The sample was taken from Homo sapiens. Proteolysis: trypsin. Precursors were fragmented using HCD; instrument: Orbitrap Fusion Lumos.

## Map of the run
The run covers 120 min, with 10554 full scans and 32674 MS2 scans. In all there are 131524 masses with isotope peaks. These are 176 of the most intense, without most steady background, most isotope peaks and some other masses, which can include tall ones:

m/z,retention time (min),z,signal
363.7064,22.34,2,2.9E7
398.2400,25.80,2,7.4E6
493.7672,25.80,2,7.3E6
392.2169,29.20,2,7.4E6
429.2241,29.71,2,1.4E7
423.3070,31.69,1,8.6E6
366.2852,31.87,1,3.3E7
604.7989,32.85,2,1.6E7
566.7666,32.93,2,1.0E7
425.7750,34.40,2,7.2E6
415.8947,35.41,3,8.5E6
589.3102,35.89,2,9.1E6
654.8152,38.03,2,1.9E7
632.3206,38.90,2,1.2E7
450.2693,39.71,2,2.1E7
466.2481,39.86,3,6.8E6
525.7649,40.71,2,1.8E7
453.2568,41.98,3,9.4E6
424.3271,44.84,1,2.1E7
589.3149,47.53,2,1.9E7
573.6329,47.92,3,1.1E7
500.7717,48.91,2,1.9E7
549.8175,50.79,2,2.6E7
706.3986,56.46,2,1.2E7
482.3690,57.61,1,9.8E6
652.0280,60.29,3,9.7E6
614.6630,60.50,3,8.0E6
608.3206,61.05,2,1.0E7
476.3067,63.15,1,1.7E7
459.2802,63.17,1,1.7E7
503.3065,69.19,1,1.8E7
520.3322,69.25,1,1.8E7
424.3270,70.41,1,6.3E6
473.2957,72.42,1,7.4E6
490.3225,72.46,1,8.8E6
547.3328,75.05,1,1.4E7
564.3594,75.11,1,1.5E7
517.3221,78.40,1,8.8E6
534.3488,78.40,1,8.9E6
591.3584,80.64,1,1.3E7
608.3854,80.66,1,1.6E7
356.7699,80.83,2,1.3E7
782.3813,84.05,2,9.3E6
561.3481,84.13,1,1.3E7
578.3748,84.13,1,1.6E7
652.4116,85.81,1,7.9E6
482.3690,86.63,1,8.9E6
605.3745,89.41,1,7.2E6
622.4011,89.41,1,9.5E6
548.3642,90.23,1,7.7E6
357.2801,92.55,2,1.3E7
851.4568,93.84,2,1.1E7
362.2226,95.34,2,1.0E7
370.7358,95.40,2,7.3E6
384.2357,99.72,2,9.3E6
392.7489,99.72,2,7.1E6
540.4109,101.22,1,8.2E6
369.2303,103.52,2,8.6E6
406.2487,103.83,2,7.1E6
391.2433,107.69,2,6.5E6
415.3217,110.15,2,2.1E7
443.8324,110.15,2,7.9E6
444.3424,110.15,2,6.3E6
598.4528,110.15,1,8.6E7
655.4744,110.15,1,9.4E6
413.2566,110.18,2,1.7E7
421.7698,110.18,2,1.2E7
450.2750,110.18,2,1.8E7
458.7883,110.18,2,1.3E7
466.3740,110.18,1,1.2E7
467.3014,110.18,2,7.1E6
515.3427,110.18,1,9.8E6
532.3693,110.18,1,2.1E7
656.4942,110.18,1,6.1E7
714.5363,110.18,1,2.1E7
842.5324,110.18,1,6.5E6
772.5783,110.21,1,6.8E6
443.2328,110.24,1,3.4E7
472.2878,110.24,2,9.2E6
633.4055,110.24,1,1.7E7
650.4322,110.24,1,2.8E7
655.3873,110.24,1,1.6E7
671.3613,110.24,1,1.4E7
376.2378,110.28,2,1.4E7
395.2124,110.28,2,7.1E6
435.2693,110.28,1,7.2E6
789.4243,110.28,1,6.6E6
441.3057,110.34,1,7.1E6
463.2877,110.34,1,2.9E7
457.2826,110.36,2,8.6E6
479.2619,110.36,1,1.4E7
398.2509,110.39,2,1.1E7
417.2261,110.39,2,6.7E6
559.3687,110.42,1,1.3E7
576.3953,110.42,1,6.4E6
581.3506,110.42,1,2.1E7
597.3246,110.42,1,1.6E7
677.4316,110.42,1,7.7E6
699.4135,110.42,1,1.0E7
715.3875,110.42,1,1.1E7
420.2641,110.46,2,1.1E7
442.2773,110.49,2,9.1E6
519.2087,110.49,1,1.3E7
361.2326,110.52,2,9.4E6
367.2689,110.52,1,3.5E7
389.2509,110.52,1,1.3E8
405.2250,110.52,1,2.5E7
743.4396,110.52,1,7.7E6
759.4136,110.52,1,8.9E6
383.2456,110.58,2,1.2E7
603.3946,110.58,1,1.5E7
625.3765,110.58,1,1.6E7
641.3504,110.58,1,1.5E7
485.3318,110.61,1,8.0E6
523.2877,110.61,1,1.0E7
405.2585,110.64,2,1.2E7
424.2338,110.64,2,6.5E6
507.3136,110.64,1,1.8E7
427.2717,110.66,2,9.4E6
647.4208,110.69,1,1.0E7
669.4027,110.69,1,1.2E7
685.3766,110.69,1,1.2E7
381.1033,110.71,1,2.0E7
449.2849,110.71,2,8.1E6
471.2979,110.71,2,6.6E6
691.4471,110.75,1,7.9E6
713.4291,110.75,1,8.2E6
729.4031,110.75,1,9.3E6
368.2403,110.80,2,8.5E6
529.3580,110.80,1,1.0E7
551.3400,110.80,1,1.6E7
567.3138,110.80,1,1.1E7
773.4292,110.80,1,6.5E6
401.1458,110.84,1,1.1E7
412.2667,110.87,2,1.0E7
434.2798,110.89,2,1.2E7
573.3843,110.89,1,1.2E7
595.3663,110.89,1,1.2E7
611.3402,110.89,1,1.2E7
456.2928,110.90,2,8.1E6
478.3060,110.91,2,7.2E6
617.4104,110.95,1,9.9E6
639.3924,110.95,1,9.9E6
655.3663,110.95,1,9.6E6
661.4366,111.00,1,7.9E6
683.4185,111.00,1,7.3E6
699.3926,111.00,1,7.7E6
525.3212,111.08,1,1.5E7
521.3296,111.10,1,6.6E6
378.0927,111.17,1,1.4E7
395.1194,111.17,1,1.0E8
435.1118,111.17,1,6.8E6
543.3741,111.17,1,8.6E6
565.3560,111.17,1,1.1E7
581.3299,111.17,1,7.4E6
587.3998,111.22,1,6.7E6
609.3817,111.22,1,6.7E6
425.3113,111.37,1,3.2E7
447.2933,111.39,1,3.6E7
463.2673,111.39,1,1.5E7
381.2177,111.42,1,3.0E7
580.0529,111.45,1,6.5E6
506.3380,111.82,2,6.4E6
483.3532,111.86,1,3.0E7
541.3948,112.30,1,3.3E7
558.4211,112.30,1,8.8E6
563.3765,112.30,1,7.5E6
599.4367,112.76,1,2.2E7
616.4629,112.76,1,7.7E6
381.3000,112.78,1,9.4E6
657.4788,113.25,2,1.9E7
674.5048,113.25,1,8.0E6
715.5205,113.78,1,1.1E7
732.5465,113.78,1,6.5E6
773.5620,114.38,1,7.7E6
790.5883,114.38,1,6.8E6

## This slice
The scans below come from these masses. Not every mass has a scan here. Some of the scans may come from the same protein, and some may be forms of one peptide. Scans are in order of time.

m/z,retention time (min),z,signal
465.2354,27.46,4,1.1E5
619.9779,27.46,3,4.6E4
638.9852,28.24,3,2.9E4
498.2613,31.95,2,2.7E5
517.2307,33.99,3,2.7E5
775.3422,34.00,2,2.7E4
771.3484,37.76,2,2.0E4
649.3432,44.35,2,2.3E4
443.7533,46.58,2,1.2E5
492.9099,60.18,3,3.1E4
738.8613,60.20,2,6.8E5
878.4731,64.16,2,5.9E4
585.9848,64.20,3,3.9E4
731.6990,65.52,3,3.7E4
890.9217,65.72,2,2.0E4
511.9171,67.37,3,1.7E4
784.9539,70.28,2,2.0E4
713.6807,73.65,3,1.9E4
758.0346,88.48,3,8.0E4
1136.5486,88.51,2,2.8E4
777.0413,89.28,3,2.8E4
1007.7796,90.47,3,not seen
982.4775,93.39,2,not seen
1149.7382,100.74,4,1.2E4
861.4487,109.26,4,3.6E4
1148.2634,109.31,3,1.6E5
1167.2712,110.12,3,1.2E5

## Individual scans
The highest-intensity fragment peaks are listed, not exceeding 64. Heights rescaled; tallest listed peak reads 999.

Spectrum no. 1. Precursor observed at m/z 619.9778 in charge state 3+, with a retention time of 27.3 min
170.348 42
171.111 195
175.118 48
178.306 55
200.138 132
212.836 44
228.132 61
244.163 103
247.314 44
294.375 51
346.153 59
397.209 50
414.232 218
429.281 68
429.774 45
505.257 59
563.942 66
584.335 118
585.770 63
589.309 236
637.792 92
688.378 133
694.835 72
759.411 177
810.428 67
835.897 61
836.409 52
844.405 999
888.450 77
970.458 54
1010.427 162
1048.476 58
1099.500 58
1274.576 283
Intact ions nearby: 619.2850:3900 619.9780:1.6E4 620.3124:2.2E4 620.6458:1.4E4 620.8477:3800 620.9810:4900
Proposed peptide: AVGDKLPEC(+57.02)EAVC(+57.02)GKPK, probability 99%
From: Haptoglobin (HP, P00738) (or a close relative)
Assigned peaks: 171.111 b2, 200.138 a3, 228.132 b3, 244.163 y2, 346.153 C(+57.02)GK internal, 397.209 b8-NH3++, 414.232 GDKL internal, 429.281 y4, 584.335 b6, 585.770 b11++, 589.309 y5, 637.792 y11++, 688.378 y6, 759.411 y7, 810.428 b8, 835.897 y15-NH3++, 844.405 y15++, 888.450 y8, 970.458 b9, 1048.476 y9, 1099.500 b10, 1274.576 y11

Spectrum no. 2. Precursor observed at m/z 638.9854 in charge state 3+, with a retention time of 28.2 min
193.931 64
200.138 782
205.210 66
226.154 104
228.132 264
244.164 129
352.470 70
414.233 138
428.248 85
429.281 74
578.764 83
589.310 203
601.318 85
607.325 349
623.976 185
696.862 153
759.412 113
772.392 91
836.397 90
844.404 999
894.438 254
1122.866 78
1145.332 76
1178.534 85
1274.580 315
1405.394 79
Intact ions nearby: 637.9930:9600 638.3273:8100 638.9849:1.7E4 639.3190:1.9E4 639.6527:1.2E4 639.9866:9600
Proposed peptide: (+57.02)-AVGDKLPEC(+57.02)EAVC(+57.02)GKPK, probability 35%
From: Haptoglobin (HP, P00738) (or a close relative), if the peptide is right
Assigned peaks: 200.138 a2, 226.154 y2-H2O, 228.132 b2, 244.164 y2, 414.233 GDKL internal, 429.281 y4, 578.764 b10++, 589.310 y5, 759.412 y7, 836.397 b15++, 844.404 y15++, 1274.580 y11

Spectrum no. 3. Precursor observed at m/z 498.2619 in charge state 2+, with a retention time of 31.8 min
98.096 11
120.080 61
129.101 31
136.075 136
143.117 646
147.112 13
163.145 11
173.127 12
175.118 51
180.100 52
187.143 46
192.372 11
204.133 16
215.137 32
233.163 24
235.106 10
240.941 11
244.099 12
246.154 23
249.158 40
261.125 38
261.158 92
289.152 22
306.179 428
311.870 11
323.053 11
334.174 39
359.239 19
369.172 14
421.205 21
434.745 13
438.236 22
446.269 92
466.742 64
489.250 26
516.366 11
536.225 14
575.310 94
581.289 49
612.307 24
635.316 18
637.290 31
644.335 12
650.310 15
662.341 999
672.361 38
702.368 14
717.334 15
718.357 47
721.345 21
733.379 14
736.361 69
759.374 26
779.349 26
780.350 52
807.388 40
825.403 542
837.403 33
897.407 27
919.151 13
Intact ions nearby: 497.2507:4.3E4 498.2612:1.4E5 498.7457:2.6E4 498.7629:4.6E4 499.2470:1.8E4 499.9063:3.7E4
Proposed peptide: (+57.02)-LYSESLAR, probability 85%
From: Rab GDP dissociation inhibitor alpha (GDI1, P31150) (or a close relative)
Assigned peaks: 136.075 Y immonium, 143.117 a1, 175.118 y1, 246.154 y2, 306.179 a2, 334.174 b2, 359.239 y3, 421.205 b3, 446.269 y4, 489.250 precursor-H2O++, 575.310 y5, 644.335 y6-H2O, 662.341 y6, 807.388 y7-H2O, 825.403 y7

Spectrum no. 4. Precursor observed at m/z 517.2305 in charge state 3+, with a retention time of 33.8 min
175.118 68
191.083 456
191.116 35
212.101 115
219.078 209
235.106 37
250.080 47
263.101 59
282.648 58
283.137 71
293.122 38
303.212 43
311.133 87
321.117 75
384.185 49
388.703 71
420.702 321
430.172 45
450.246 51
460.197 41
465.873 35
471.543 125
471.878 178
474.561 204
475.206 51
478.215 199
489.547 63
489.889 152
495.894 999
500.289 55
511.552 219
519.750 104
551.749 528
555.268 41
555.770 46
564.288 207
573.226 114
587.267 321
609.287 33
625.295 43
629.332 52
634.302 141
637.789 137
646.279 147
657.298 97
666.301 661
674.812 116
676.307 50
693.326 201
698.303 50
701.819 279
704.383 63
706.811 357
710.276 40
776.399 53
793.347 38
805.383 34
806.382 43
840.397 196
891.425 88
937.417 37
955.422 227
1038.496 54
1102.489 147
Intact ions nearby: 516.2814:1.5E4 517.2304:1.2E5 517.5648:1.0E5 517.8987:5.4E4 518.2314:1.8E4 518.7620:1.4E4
Proposed peptide: M(+15.99)AGTAFDFENM(+15.99)KR, probability 99%
From: Rab GDP dissociation inhibitor alpha (GDI1, P31150)
Assigned peaks: 175.118 y1, 191.083 a2, 212.101 b3-CH4SO, 219.078 b2, 235.106 FD-CO internal, 263.101 FD internal, 282.648 y4++, 303.212 y2, 384.185 b5-CH4SO, 388.703 y6-CH4SO++, 420.702 y6++, 430.172 b5-H2O, 450.246 y3, 478.215 y7++, 495.894 precursor-CH4SO+++, 500.289 y4-CH4SO, 511.552 precursor-NH3+++, 519.750 y8-CH4SO++, 551.749 y8++, 555.268 y9-CH4SO++, 555.770 y9-CH4SO++ 13C, 564.288 y4, 587.267 y9++, 629.332 y5-CH4SO, 634.302 y11-CH4SO++, 637.789 y10++, 646.279 b7-CH4SO, 657.298 y11-H2O++, 666.301 y11++, 676.307 y5-NH3, 693.326 y5, 701.819 y12++, 710.276 b7, 776.399 y6-CH4SO, 793.347 b8-CH4SO, 840.397 y6, 891.425 y7-CH4SO, 937.417 y7-H2O, 955.422 y7, 1038.496 y8-CH4SO, 1102.489 y8

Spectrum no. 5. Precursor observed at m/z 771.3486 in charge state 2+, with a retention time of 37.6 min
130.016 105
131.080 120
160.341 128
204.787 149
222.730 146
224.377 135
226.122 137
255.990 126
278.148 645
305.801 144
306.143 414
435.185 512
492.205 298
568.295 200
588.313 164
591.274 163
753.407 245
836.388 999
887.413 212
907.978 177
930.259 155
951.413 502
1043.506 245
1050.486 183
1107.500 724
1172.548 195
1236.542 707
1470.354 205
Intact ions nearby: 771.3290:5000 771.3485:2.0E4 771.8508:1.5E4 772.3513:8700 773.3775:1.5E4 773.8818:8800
Proposed peptide: (+57.02)-TFEGVDPQTTSM(+15.99)R, probability 35%
From: Rab GDP dissociation inhibitor alpha (GDI1, P31150), if the peptide is right
Assigned peaks: 131.080 a1, 278.148 a2, 306.143 b2, 435.185 b3, 492.205 b4, 591.274 b5, 836.388 y7, 887.413 y8-CH4SO, 951.413 y8, 1043.506 y10-CH4SO, 1050.486 y9, 1107.500 y10, 1172.548 y11-CH4SO, 1236.542 y11

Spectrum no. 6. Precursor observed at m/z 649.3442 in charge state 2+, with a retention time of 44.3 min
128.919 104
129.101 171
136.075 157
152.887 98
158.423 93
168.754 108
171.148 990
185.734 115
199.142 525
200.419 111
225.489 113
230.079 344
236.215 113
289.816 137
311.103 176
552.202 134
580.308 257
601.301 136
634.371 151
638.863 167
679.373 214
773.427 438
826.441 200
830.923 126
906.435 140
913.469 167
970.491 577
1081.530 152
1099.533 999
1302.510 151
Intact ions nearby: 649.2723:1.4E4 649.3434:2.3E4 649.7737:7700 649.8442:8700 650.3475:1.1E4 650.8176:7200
Proposed peptide: VVEGSFVYK(+27.99)GGK, probability 80%; else VVEGSFVYKGGK(+27.99), probability 10%
The site of the modification is ambiguous.
From: Rab GDP dissociation inhibitor alpha (GDI1, P31150)
Assigned peaks for the first candidate: 129.101 y1-H2O, 136.075 Y immonium, 171.148 a2, 199.142 b2, 580.308 y5, 679.373 y6, 826.441 y7, 913.469 y8, 970.491 y9, 1081.530 y10-H2O, 1099.533 y10

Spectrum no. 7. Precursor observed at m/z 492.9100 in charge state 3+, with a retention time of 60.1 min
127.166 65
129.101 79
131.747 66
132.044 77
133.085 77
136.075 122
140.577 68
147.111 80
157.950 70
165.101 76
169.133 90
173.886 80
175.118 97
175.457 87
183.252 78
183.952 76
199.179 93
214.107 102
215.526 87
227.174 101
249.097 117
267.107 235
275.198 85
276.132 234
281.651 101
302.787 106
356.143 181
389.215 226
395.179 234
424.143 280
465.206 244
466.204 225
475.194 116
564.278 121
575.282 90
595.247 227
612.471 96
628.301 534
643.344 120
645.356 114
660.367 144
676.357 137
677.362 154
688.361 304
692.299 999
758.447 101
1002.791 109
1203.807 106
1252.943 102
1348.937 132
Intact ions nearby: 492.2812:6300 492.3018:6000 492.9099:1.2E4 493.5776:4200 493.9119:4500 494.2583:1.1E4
Proposed peptide: FQLLEGPPESM(+15.99)GR, probability 99%
From: Rab GDP dissociation inhibitor alpha (GDI1, P31150)
Assigned peaks: 175.118 y1, 276.132 b2, 389.215 b3, 395.179 y7++, 466.204 y4, 595.247 y5, 628.301 y6-CH4SO, 660.367 a6, 688.361 b6, 692.299 y6

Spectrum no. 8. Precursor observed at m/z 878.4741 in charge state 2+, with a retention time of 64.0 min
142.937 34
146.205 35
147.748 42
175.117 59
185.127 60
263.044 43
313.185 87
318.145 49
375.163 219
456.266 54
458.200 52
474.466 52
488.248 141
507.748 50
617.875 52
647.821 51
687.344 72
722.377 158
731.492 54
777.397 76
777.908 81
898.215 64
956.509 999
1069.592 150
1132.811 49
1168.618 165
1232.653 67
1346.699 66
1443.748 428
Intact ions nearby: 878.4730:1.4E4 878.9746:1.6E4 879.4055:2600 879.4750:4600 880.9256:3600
Proposed peptide: IAQPNYIPTQQDVLR, probability 99%
From: Guanine nucleotide-binding protein G(i) subunit alpha-1 (GNAI1, P63096)
Assigned peaks: 175.117 y1, 185.127 b2, 313.185 b3, 375.163 PNY internal, 488.248 PNYI internal, 687.344 b6, 722.377 y12++, 777.397 y13-H2O++, 956.509 y8, 1069.592 y9, 1232.653 y10, 1346.699 y11, 1443.748 y12

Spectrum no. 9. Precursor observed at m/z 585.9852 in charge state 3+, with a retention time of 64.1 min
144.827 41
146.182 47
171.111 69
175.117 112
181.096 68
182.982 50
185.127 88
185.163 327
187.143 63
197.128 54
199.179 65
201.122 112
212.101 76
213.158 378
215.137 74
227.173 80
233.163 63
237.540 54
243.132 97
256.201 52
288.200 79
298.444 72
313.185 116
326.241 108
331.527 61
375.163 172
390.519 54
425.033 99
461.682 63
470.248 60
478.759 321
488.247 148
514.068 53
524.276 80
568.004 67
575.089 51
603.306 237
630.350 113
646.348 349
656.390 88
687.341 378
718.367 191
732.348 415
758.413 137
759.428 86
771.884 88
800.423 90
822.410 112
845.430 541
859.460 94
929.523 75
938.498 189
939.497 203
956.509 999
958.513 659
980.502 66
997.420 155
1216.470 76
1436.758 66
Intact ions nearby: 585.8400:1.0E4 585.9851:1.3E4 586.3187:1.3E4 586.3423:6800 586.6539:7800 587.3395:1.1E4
Same neutral mass as scan 8, in a different charge state and at about the same time. Recurring here: scan 8's b2, b3, b6, y1 and y8.
Proposed peptide: IAQPNYIPTQQDVLR, probability 99%
From: Guanine nucleotide-binding protein G(i) subunit alpha-1 (GNAI1, P63096)
Assigned peaks: 175.117 y1, 185.127 b2, 288.200 y2, 313.185 b3, 375.163 PNY internal, 470.248 y8-NH3++, 478.759 y8++, 488.247 PNYI internal, 524.276 b5, 630.350 y5, 687.341 b6, 758.413 y6, 800.423 b7, 859.460 y7, 938.498 y8-H2O, 939.497 y8-H2O 13C, 956.509 y8, 980.502 b9-H2O
Likely interfering peptide: LVILEGELER [z=2] - 213.158 b2, 326.241 b3, 603.306 y5, 732.348 y6, 845.430 y7, 958.513 y8

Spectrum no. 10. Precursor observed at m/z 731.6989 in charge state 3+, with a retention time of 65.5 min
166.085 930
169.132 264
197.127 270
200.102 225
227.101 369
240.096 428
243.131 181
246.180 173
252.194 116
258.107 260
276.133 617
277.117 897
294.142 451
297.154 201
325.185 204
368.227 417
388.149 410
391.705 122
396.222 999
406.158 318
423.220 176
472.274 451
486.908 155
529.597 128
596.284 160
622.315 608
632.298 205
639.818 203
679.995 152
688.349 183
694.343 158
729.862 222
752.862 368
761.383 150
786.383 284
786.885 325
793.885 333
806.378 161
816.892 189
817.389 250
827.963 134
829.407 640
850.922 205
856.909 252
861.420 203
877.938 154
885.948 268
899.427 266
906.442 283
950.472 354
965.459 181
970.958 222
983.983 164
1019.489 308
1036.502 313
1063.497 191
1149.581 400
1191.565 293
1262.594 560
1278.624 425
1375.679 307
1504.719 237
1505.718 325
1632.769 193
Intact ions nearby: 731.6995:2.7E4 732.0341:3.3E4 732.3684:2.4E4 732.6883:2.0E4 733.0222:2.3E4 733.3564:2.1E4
Proposed peptide: AGAPVPEPPKEEQQQALEQF, probability 99%
From: Band 4.1-like protein 3 (EPB41L3, Q9Y2J2)
Assigned peaks: 166.085 y1, 200.102 b3, 276.133 y2-H2O, 277.117 y2-NH3, 294.142 y2, 297.154 b4, 325.185 GAPV internal, 368.227 a5, 396.222 b5, 406.158 y3-NH3, 423.220 PVPE internal, 622.315 b7, 729.862 b14++, 786.383 y13++, 786.885 y13++ 13C, 793.885 b15++, 829.407 b16++, 885.948 b17++, 899.427 y15++, 950.472 b18++

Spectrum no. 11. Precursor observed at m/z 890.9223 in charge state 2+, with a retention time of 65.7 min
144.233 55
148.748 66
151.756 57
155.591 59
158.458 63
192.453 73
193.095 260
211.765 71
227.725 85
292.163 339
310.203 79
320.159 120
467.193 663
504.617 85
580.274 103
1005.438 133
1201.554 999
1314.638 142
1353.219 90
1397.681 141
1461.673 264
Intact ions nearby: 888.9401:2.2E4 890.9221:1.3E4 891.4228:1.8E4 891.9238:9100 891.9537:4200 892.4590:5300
Proposed peptide: (+57.02)-YVM(+15.99)LPVADQDQC(+57.02)IR, probability 35%
From: Haptoglobin (HP, P00738), if the peptide is right
Assigned peaks: 193.095 a1, 292.163 a2, 320.159 b2, 467.193 b3, 580.274 b4, 1005.438 y8, 1201.554 y10, 1314.638 y11, 1397.681 y12-CH4SO, 1461.673 y12

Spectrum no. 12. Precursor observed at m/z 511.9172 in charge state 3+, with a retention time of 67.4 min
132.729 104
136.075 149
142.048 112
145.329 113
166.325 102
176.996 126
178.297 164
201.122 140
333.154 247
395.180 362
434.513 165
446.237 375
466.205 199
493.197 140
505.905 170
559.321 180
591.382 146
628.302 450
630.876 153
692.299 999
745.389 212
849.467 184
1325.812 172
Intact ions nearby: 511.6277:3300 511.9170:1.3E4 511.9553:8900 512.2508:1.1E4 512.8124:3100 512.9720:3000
Against scan 7, this peptide measures about 57.02 Da heavier. Shared peaks include scan 7's y4, y6 and y7++. Shifted by that mass: scan 7's b2 to 333.154, b3 to 446.237, b6 to 745.389.
Proposed peptide: (+57.02)-FQLLEGPPESM(+15.99)GR, probability 75%
From: Rab GDP dissociation inhibitor alpha (GDI1, P31150), if the peptide is right
Assigned peaks: 333.154 b2, 395.180 y7++, 446.237 b3, 466.205 y4, 505.905 precursor-H2O+++, 559.321 b4, 628.302 y6-CH4SO, 692.299 y6, 745.389 b6

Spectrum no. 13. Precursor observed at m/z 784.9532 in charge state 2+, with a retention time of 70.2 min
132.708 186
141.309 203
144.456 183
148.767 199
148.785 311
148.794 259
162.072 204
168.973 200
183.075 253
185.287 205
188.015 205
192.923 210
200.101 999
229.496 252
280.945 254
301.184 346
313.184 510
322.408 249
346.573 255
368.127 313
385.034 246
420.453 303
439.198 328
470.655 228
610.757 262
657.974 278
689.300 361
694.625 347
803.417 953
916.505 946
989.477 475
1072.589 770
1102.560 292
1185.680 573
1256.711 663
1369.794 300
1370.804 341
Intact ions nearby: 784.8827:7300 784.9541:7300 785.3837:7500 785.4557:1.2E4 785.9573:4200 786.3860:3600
Proposed peptide: AQIALK(+27.99)LGVTANDVK, probability 40%
From: Malate dehydrogenase, cytoplasmic (MDH1, P40925), if the peptide is right
Assigned peaks: 183.075 b2-NH3, 200.101 b2, 313.184 b3, 803.417 y8, 916.505 y9, 1072.589 y10, 1185.680 y11, 1256.711 y12, 1369.794 y13, 1370.804 y13 13C

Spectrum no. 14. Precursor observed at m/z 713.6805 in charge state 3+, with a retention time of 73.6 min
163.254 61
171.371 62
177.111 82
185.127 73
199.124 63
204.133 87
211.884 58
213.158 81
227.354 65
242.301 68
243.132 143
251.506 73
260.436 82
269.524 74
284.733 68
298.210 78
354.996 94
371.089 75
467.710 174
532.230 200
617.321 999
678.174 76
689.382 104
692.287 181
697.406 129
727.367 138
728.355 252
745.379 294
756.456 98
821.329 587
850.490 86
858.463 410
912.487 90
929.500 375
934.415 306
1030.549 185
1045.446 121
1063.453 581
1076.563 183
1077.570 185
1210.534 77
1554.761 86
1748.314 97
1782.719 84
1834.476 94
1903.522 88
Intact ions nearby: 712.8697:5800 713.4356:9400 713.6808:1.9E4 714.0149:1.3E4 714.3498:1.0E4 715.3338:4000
Proposed peptide: (+57.02)-VTTM(+15.99)DAELEFAIQPNTTGK, probability 65%
From: Moesin (MSN, P26038) (or a close relative), if the peptide is right
Assigned peaks: 185.127 AI internal, 204.133 y2, 243.132 EL internal, 617.321 y6, 692.287 b6, 727.367 y7-H2O, 728.355 y7-NH3, 745.379 y7, 821.329 b7, 858.463 y8, 929.500 y9, 934.415 b8, 1045.446 b9-H2O, 1063.453 b9, 1076.563 y10, 1077.570 y10 13C

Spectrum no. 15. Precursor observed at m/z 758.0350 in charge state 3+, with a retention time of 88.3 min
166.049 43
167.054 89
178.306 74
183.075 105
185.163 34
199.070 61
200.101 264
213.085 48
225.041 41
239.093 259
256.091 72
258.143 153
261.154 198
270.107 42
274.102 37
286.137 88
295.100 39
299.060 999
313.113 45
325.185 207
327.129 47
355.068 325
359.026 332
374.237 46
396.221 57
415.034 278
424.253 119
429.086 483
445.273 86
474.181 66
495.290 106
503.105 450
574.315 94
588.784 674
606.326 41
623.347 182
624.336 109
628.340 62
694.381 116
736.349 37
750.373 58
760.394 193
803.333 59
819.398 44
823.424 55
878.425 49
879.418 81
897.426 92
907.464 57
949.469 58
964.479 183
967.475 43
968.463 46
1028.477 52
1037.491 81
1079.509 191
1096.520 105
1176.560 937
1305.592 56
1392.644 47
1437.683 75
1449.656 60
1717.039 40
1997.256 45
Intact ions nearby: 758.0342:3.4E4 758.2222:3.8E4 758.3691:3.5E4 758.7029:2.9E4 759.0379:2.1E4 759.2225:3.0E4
Proposed peptide: AQPVQVAEGSEPDGFWEALGGK, probability 99%
From: Gelsolin (GSN, P06396)
Assigned peaks: 183.075 b2-NH3, 200.101 b2, 213.085 PD internal, 256.091 EGS-H2O internal, 261.154 y3, 270.107 PDG internal, 274.102 EGS internal, 325.185 QPV internal, 374.237 y4, 396.221 b4, 424.253 PVQV internal, 445.273 y5, 495.290 PVQVA internal, 574.315 y6, 588.784 y11++, 606.326 b6-NH3, 623.347 b6, 694.381 b7, 760.394 y7, 823.424 b8, 907.464 y8, 949.469 b10-H2O, 964.479 y9, 967.475 b10, 1028.477 y20-NH3++, 1079.509 y10, 1096.520 b11, 1176.560 y11, 1305.592 y12, 1392.644 y13, 1449.656 y14

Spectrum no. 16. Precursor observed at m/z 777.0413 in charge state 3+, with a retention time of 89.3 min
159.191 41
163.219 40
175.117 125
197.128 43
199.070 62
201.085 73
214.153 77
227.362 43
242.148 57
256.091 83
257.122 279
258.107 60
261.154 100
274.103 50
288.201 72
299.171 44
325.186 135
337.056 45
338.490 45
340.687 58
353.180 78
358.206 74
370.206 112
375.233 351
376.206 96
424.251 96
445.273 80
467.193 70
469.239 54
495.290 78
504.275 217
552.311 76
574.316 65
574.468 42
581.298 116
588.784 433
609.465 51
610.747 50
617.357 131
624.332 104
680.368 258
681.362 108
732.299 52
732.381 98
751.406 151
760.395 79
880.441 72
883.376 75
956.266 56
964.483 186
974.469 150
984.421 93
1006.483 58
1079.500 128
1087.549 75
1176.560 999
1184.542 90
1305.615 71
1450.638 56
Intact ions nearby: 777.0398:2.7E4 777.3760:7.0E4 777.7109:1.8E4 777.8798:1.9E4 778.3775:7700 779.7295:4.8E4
Compared with scan 15, the neutral mass is about 57.02 Da heavier. The peaks in common include that scan's y3, y5, y6, y7, y9, y10, y11 and y11++. Shifted by that mass: scan 15's b2 to 257.122, b6 to 680.368, b7 to 751.406, b8 to 880.441.
Proposed peptide: (+57.02)-AQPVQVAEGSEPDGFWEALGGK, probability 70%
From: Gelsolin (GSN, P06396), if the peptide is right
Assigned peaks: 197.128 PV internal, 201.085 AE internal, 242.148 ALG internal, 256.091 EGS-H2O internal, 257.122 b2, 258.107 AEG internal, 261.154 y3, 274.103 EGS internal, 299.171 QVA internal, 325.186 QPV internal, 424.251 PVQV internal, 445.273 y5, 495.290 PVQVA internal, 574.316 y6, 581.298 b5, 588.784 y11++, 624.332 PVQVAE internal, 680.368 b6, 732.299 PDGFWE internal, 751.406 b7, 760.395 y7, 880.441 b8, 964.483 y9, 1006.483 b10-H2O, 1079.500 y10, 1176.560 y11

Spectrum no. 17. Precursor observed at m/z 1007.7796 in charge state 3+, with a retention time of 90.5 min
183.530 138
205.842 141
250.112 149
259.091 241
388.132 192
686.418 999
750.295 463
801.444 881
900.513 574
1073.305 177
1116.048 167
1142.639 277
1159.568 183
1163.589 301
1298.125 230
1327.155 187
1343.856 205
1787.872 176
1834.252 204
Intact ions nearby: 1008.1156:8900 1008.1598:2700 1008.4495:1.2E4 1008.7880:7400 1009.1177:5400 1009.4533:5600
Proposed peptide: M(+15.99)LTESGDPEEEEEEEEELVDPLTTVR, probability 60%
From: Cytochrome b-c1 complex subunit 6, mitochondrial (UQCRH, P07919) (or a close relative), if the peptide is right
Assigned peaks: 259.091 EE internal, 388.132 EEE internal, 686.418 y6, 750.295 b7, 801.444 y7, 900.513 y8, 1142.639 y10

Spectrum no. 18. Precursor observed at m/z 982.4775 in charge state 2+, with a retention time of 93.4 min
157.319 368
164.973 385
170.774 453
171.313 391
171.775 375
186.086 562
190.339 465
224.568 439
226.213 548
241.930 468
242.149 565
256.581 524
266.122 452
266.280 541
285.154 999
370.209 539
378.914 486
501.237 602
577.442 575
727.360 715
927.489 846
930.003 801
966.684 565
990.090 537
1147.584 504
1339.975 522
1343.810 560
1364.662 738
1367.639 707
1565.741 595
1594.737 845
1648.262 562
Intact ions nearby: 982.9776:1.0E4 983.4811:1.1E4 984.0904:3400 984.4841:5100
Proposed peptide: (+57.02)-IAQDLEM(+15.99)YGVNYFSIK, probability 40%
From: Moesin (MSN, P26038), if the peptide is right
Assigned peaks: 242.149 b2, 370.209 b3, 727.360 b6, 927.489 y8, 1594.737 y13

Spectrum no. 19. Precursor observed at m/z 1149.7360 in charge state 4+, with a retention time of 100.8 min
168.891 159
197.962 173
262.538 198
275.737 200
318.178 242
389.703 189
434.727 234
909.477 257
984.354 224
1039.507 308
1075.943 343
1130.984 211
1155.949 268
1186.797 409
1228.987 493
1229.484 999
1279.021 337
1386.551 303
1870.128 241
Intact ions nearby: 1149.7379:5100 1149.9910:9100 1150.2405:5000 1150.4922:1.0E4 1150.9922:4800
Proposed peptide: FVAISDLYEPIDDGC(+57.02)ESQVFC(+57.02)SC(+57.02)SYDATTHFETTC(+57.02)N(+0.98)DIK, probability 45%
From: Rab GDP dissociation inhibitor alpha (GDI1, P31150), if the peptide is right
Assigned peaks: 318.178 b3, 909.477 b8, 1075.943 y18++, 1155.949 y19++, 1186.797 y30+++, 1229.484 y20++, 1279.021 y21++, 1386.551 y23++

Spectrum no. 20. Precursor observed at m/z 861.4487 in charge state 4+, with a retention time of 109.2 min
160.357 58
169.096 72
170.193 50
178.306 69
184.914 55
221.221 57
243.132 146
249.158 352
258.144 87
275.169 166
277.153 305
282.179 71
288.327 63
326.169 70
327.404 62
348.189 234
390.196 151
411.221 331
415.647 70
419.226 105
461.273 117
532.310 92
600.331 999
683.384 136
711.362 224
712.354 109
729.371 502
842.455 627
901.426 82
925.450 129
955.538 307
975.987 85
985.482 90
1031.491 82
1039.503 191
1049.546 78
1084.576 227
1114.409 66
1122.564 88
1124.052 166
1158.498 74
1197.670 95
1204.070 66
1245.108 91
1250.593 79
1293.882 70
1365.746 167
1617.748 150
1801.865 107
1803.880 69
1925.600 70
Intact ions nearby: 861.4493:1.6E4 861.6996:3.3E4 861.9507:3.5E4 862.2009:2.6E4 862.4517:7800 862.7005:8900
Proposed peptide: YIAIASTTVETTDPEKEVEPALELLEPIDQK, probability 99%
From: Rab GDP dissociation inhibitor alpha (GDI1, P31150)
Assigned peaks: 169.096 PA internal, 243.132 LE internal, 249.158 a2, 258.144 y2-NH3, 275.169 y2, 277.153 b2, 282.179 PAL internal, 326.169 VEP internal, 348.189 b3, 390.196 y3, 411.221 EPAL internal, 461.273 b4, 532.310 b5, 600.331 y5, 683.384 y12++, 711.362 y6-H2O, 729.371 y6, 842.455 y7, 925.450 b17++, 955.538 y8, 1039.503 b19++, 1049.546 b10, 1084.576 y9, 1197.670 y10, 1365.746 y12

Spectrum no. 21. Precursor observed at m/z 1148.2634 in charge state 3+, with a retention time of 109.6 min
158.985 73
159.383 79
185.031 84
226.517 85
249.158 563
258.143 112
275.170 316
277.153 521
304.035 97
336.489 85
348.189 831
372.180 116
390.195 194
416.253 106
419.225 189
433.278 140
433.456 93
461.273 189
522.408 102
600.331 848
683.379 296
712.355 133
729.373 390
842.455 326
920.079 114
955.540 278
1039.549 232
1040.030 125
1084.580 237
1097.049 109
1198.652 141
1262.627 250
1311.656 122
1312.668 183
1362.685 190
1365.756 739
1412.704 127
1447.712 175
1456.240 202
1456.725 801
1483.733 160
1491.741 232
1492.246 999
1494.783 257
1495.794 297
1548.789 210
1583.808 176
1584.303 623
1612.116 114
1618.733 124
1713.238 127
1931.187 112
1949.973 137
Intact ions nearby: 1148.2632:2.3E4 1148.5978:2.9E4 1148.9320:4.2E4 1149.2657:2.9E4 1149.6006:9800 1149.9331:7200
Same neutral mass as scan 20, in a different charge state and at about the same time. Shared peaks include that scan's y3, y5, y6, y7, y8, y9, y12 and y12++.
Proposed peptide: YIAIASTTVETTDPEKEVEPALELLEPIDQK, probability 99%
From: Rab GDP dissociation inhibitor alpha (GDI1, P31150)
Assigned peaks: 249.158 a2, 258.143 y2-NH3, 275.170 y2, 277.153 b2, 348.189 b3, 390.195 y3, 433.278 a4, 461.273 b4, 600.331 y5, 683.379 y12++, 729.373 y6, 842.455 y7, 955.540 y8, 1084.580 y9, 1311.656 y23++, 1365.756 y12, 1412.704 y25++, 1447.712 y26-NH3++, 1456.240 y26++, 1491.741 y27++, 1494.783 y13, 1495.794 y13 13C, 1583.808 y29++, 1584.303 y29++ 13C

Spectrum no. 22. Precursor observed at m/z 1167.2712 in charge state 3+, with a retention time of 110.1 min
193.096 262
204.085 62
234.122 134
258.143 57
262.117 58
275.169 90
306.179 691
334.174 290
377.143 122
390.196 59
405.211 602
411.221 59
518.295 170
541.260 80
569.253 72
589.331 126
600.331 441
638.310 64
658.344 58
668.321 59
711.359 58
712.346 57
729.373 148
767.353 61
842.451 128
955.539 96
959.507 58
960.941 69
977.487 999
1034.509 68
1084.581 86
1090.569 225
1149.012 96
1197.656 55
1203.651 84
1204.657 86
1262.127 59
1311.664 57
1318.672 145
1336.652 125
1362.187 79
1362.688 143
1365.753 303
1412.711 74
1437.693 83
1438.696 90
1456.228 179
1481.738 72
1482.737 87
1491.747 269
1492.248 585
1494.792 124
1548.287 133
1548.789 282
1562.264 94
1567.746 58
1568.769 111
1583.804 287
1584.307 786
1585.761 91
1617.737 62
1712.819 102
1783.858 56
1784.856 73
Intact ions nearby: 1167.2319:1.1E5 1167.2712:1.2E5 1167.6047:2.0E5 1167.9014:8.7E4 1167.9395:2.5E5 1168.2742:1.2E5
Compared with scan 21, the neutral mass is about 57.02 Da heavier. Recurring here: scan 21's y9, y12, y13, y23++, y25++, y26++, y27++ and y29++. Moved by the same mass: scan 21's b2 to 334.174, b3 to 405.211, b4 to 518.295.
Proposed peptide: (+57.02)-YIAIASTTVETTDPEKEVEPALELLEPIDQK, probability 65%
From: Rab GDP dissociation inhibitor alpha (GDI1, P31150), if the peptide is right
Assigned peaks: 193.096 a1, 258.143 y2-NH3, 275.169 y2, 306.179 a2, 334.174 b2, 390.196 y3, 405.211 b3, 411.221 EPAL internal, 518.295 b4, 589.331 b5, 600.331 y5, 711.359 y6-H2O, 712.346 y6-NH3, 729.373 y6, 842.451 y7, 955.539 y8, 959.507 b9-H2O, 1084.581 y9, 1197.656 y10, 1262.127 y22++, 1311.664 y23++, 1362.187 y24++, 1362.688 y24++ 13C, 1365.753 y12, 1412.711 y25++, 1456.228 y26++, 1482.737 y27-H2O++, 1491.747 y27++, 1492.248 y27++ 13C, 1494.792 y13, 1548.287 y28++, 1548.789 y28++ 13C, 1583.804 y29++, 1584.307 y29++ 13C

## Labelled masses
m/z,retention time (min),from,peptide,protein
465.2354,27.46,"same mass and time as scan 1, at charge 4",AVGDKLPEC(+57.02)EAVC(+57.02)GKPK,HP (or a close relative)
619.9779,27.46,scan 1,AVGDKLPEC(+57.02)EAVC(+57.02)GKPK,HP (or a close relative)
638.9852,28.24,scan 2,(+57.02)-AVGDKLPEC(+57.02)EAVC(+57.02)GKPK (only a guess),"HP (or a close relative), if the peptide is right"
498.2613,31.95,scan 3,(+57.02)-LYSESLAR,GDI1 (or a close relative)
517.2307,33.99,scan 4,M(+15.99)AGTAFDFENM(+15.99)KR,GDI1
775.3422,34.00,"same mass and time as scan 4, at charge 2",M(+15.99)AGTAFDFENM(+15.99)KR,GDI1
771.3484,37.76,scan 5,(+57.02)-TFEGVDPQTTSM(+15.99)R (only a guess),"GDI1, if the peptide is right"
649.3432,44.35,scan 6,VVEGSFVYK(+27.99)GGK (site uncertain),GDI1
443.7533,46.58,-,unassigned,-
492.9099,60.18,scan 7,FQLLEGPPESM(+15.99)GR,GDI1
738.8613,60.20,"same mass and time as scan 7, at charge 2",FQLLEGPPESM(+15.99)GR,GDI1
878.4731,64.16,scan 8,IAQPNYIPTQQDVLR,GNAI1
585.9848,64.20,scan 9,IAQPNYIPTQQDVLR,GNAI1
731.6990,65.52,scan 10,AGAPVPEPPKEEQQQALEQF,EPB41L3
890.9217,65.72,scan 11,(+57.02)-YVM(+15.99)LPVADQDQC(+57.02)IR (only a guess),"HP, if the peptide is right"
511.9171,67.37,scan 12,(+57.02)-FQLLEGPPESM(+15.99)GR (uncertain),"GDI1, if the peptide is right"
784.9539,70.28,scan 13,AQIALK(+27.99)LGVTANDVK (only a guess),"MDH1, if the peptide is right"
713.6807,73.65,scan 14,(+57.02)-VTTM(+15.99)DAELEFAIQPNTTGK (uncertain),"MSN (or a close relative), if the peptide is right"
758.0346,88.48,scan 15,AQPVQVAEGSEPDGFWEALGGK,GSN
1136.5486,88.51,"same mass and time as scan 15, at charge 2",AQPVQVAEGSEPDGFWEALGGK,GSN
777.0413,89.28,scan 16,(+57.02)-AQPVQVAEGSEPDGFWEALGGK (uncertain),"GSN, if the peptide is right"
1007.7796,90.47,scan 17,M(+15.99)LTESGDPEEEEEEEEELVDPLTTVR (uncertain),"UQCRH (or a close relative), if the peptide is right"
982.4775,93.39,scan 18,(+57.02)-IAQDLEM(+15.99)YGVNYFSIK (only a guess),"MSN, if the peptide is right"
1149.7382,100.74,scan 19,FVAISDLYEPIDDGC(+57.02)ESQVFC(+57.02)SC(+57.02)SYDATTHFETTC(+57.02)N(+0.98)DIK (only a guess),"GDI1, if the peptide is right"
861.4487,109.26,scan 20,YIAIASTTVETTDPEKEVEPALELLEPIDQK,GDI1
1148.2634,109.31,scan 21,YIAIASTTVETTDPEKEVEPALELLEPIDQK,GDI1
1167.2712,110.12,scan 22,(+57.02)-YIAIASTTVETTDPEKEVEPALELLEPIDQK (uncertain),"GDI1, if the peptide is right"

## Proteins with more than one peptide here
- Scans 3, 4, 6, 7, 20 and 21: 5 peptides of Rab GDP dissociation inhibitor alpha (GDI1, P31150). These scans cover residues 56-68, 104-115, 211-218, 349-379 and 424-436 of its 447 residues. 1 of the peptides could also come from a close relative. Scans 5, 12, 19 and 22 may belong here too.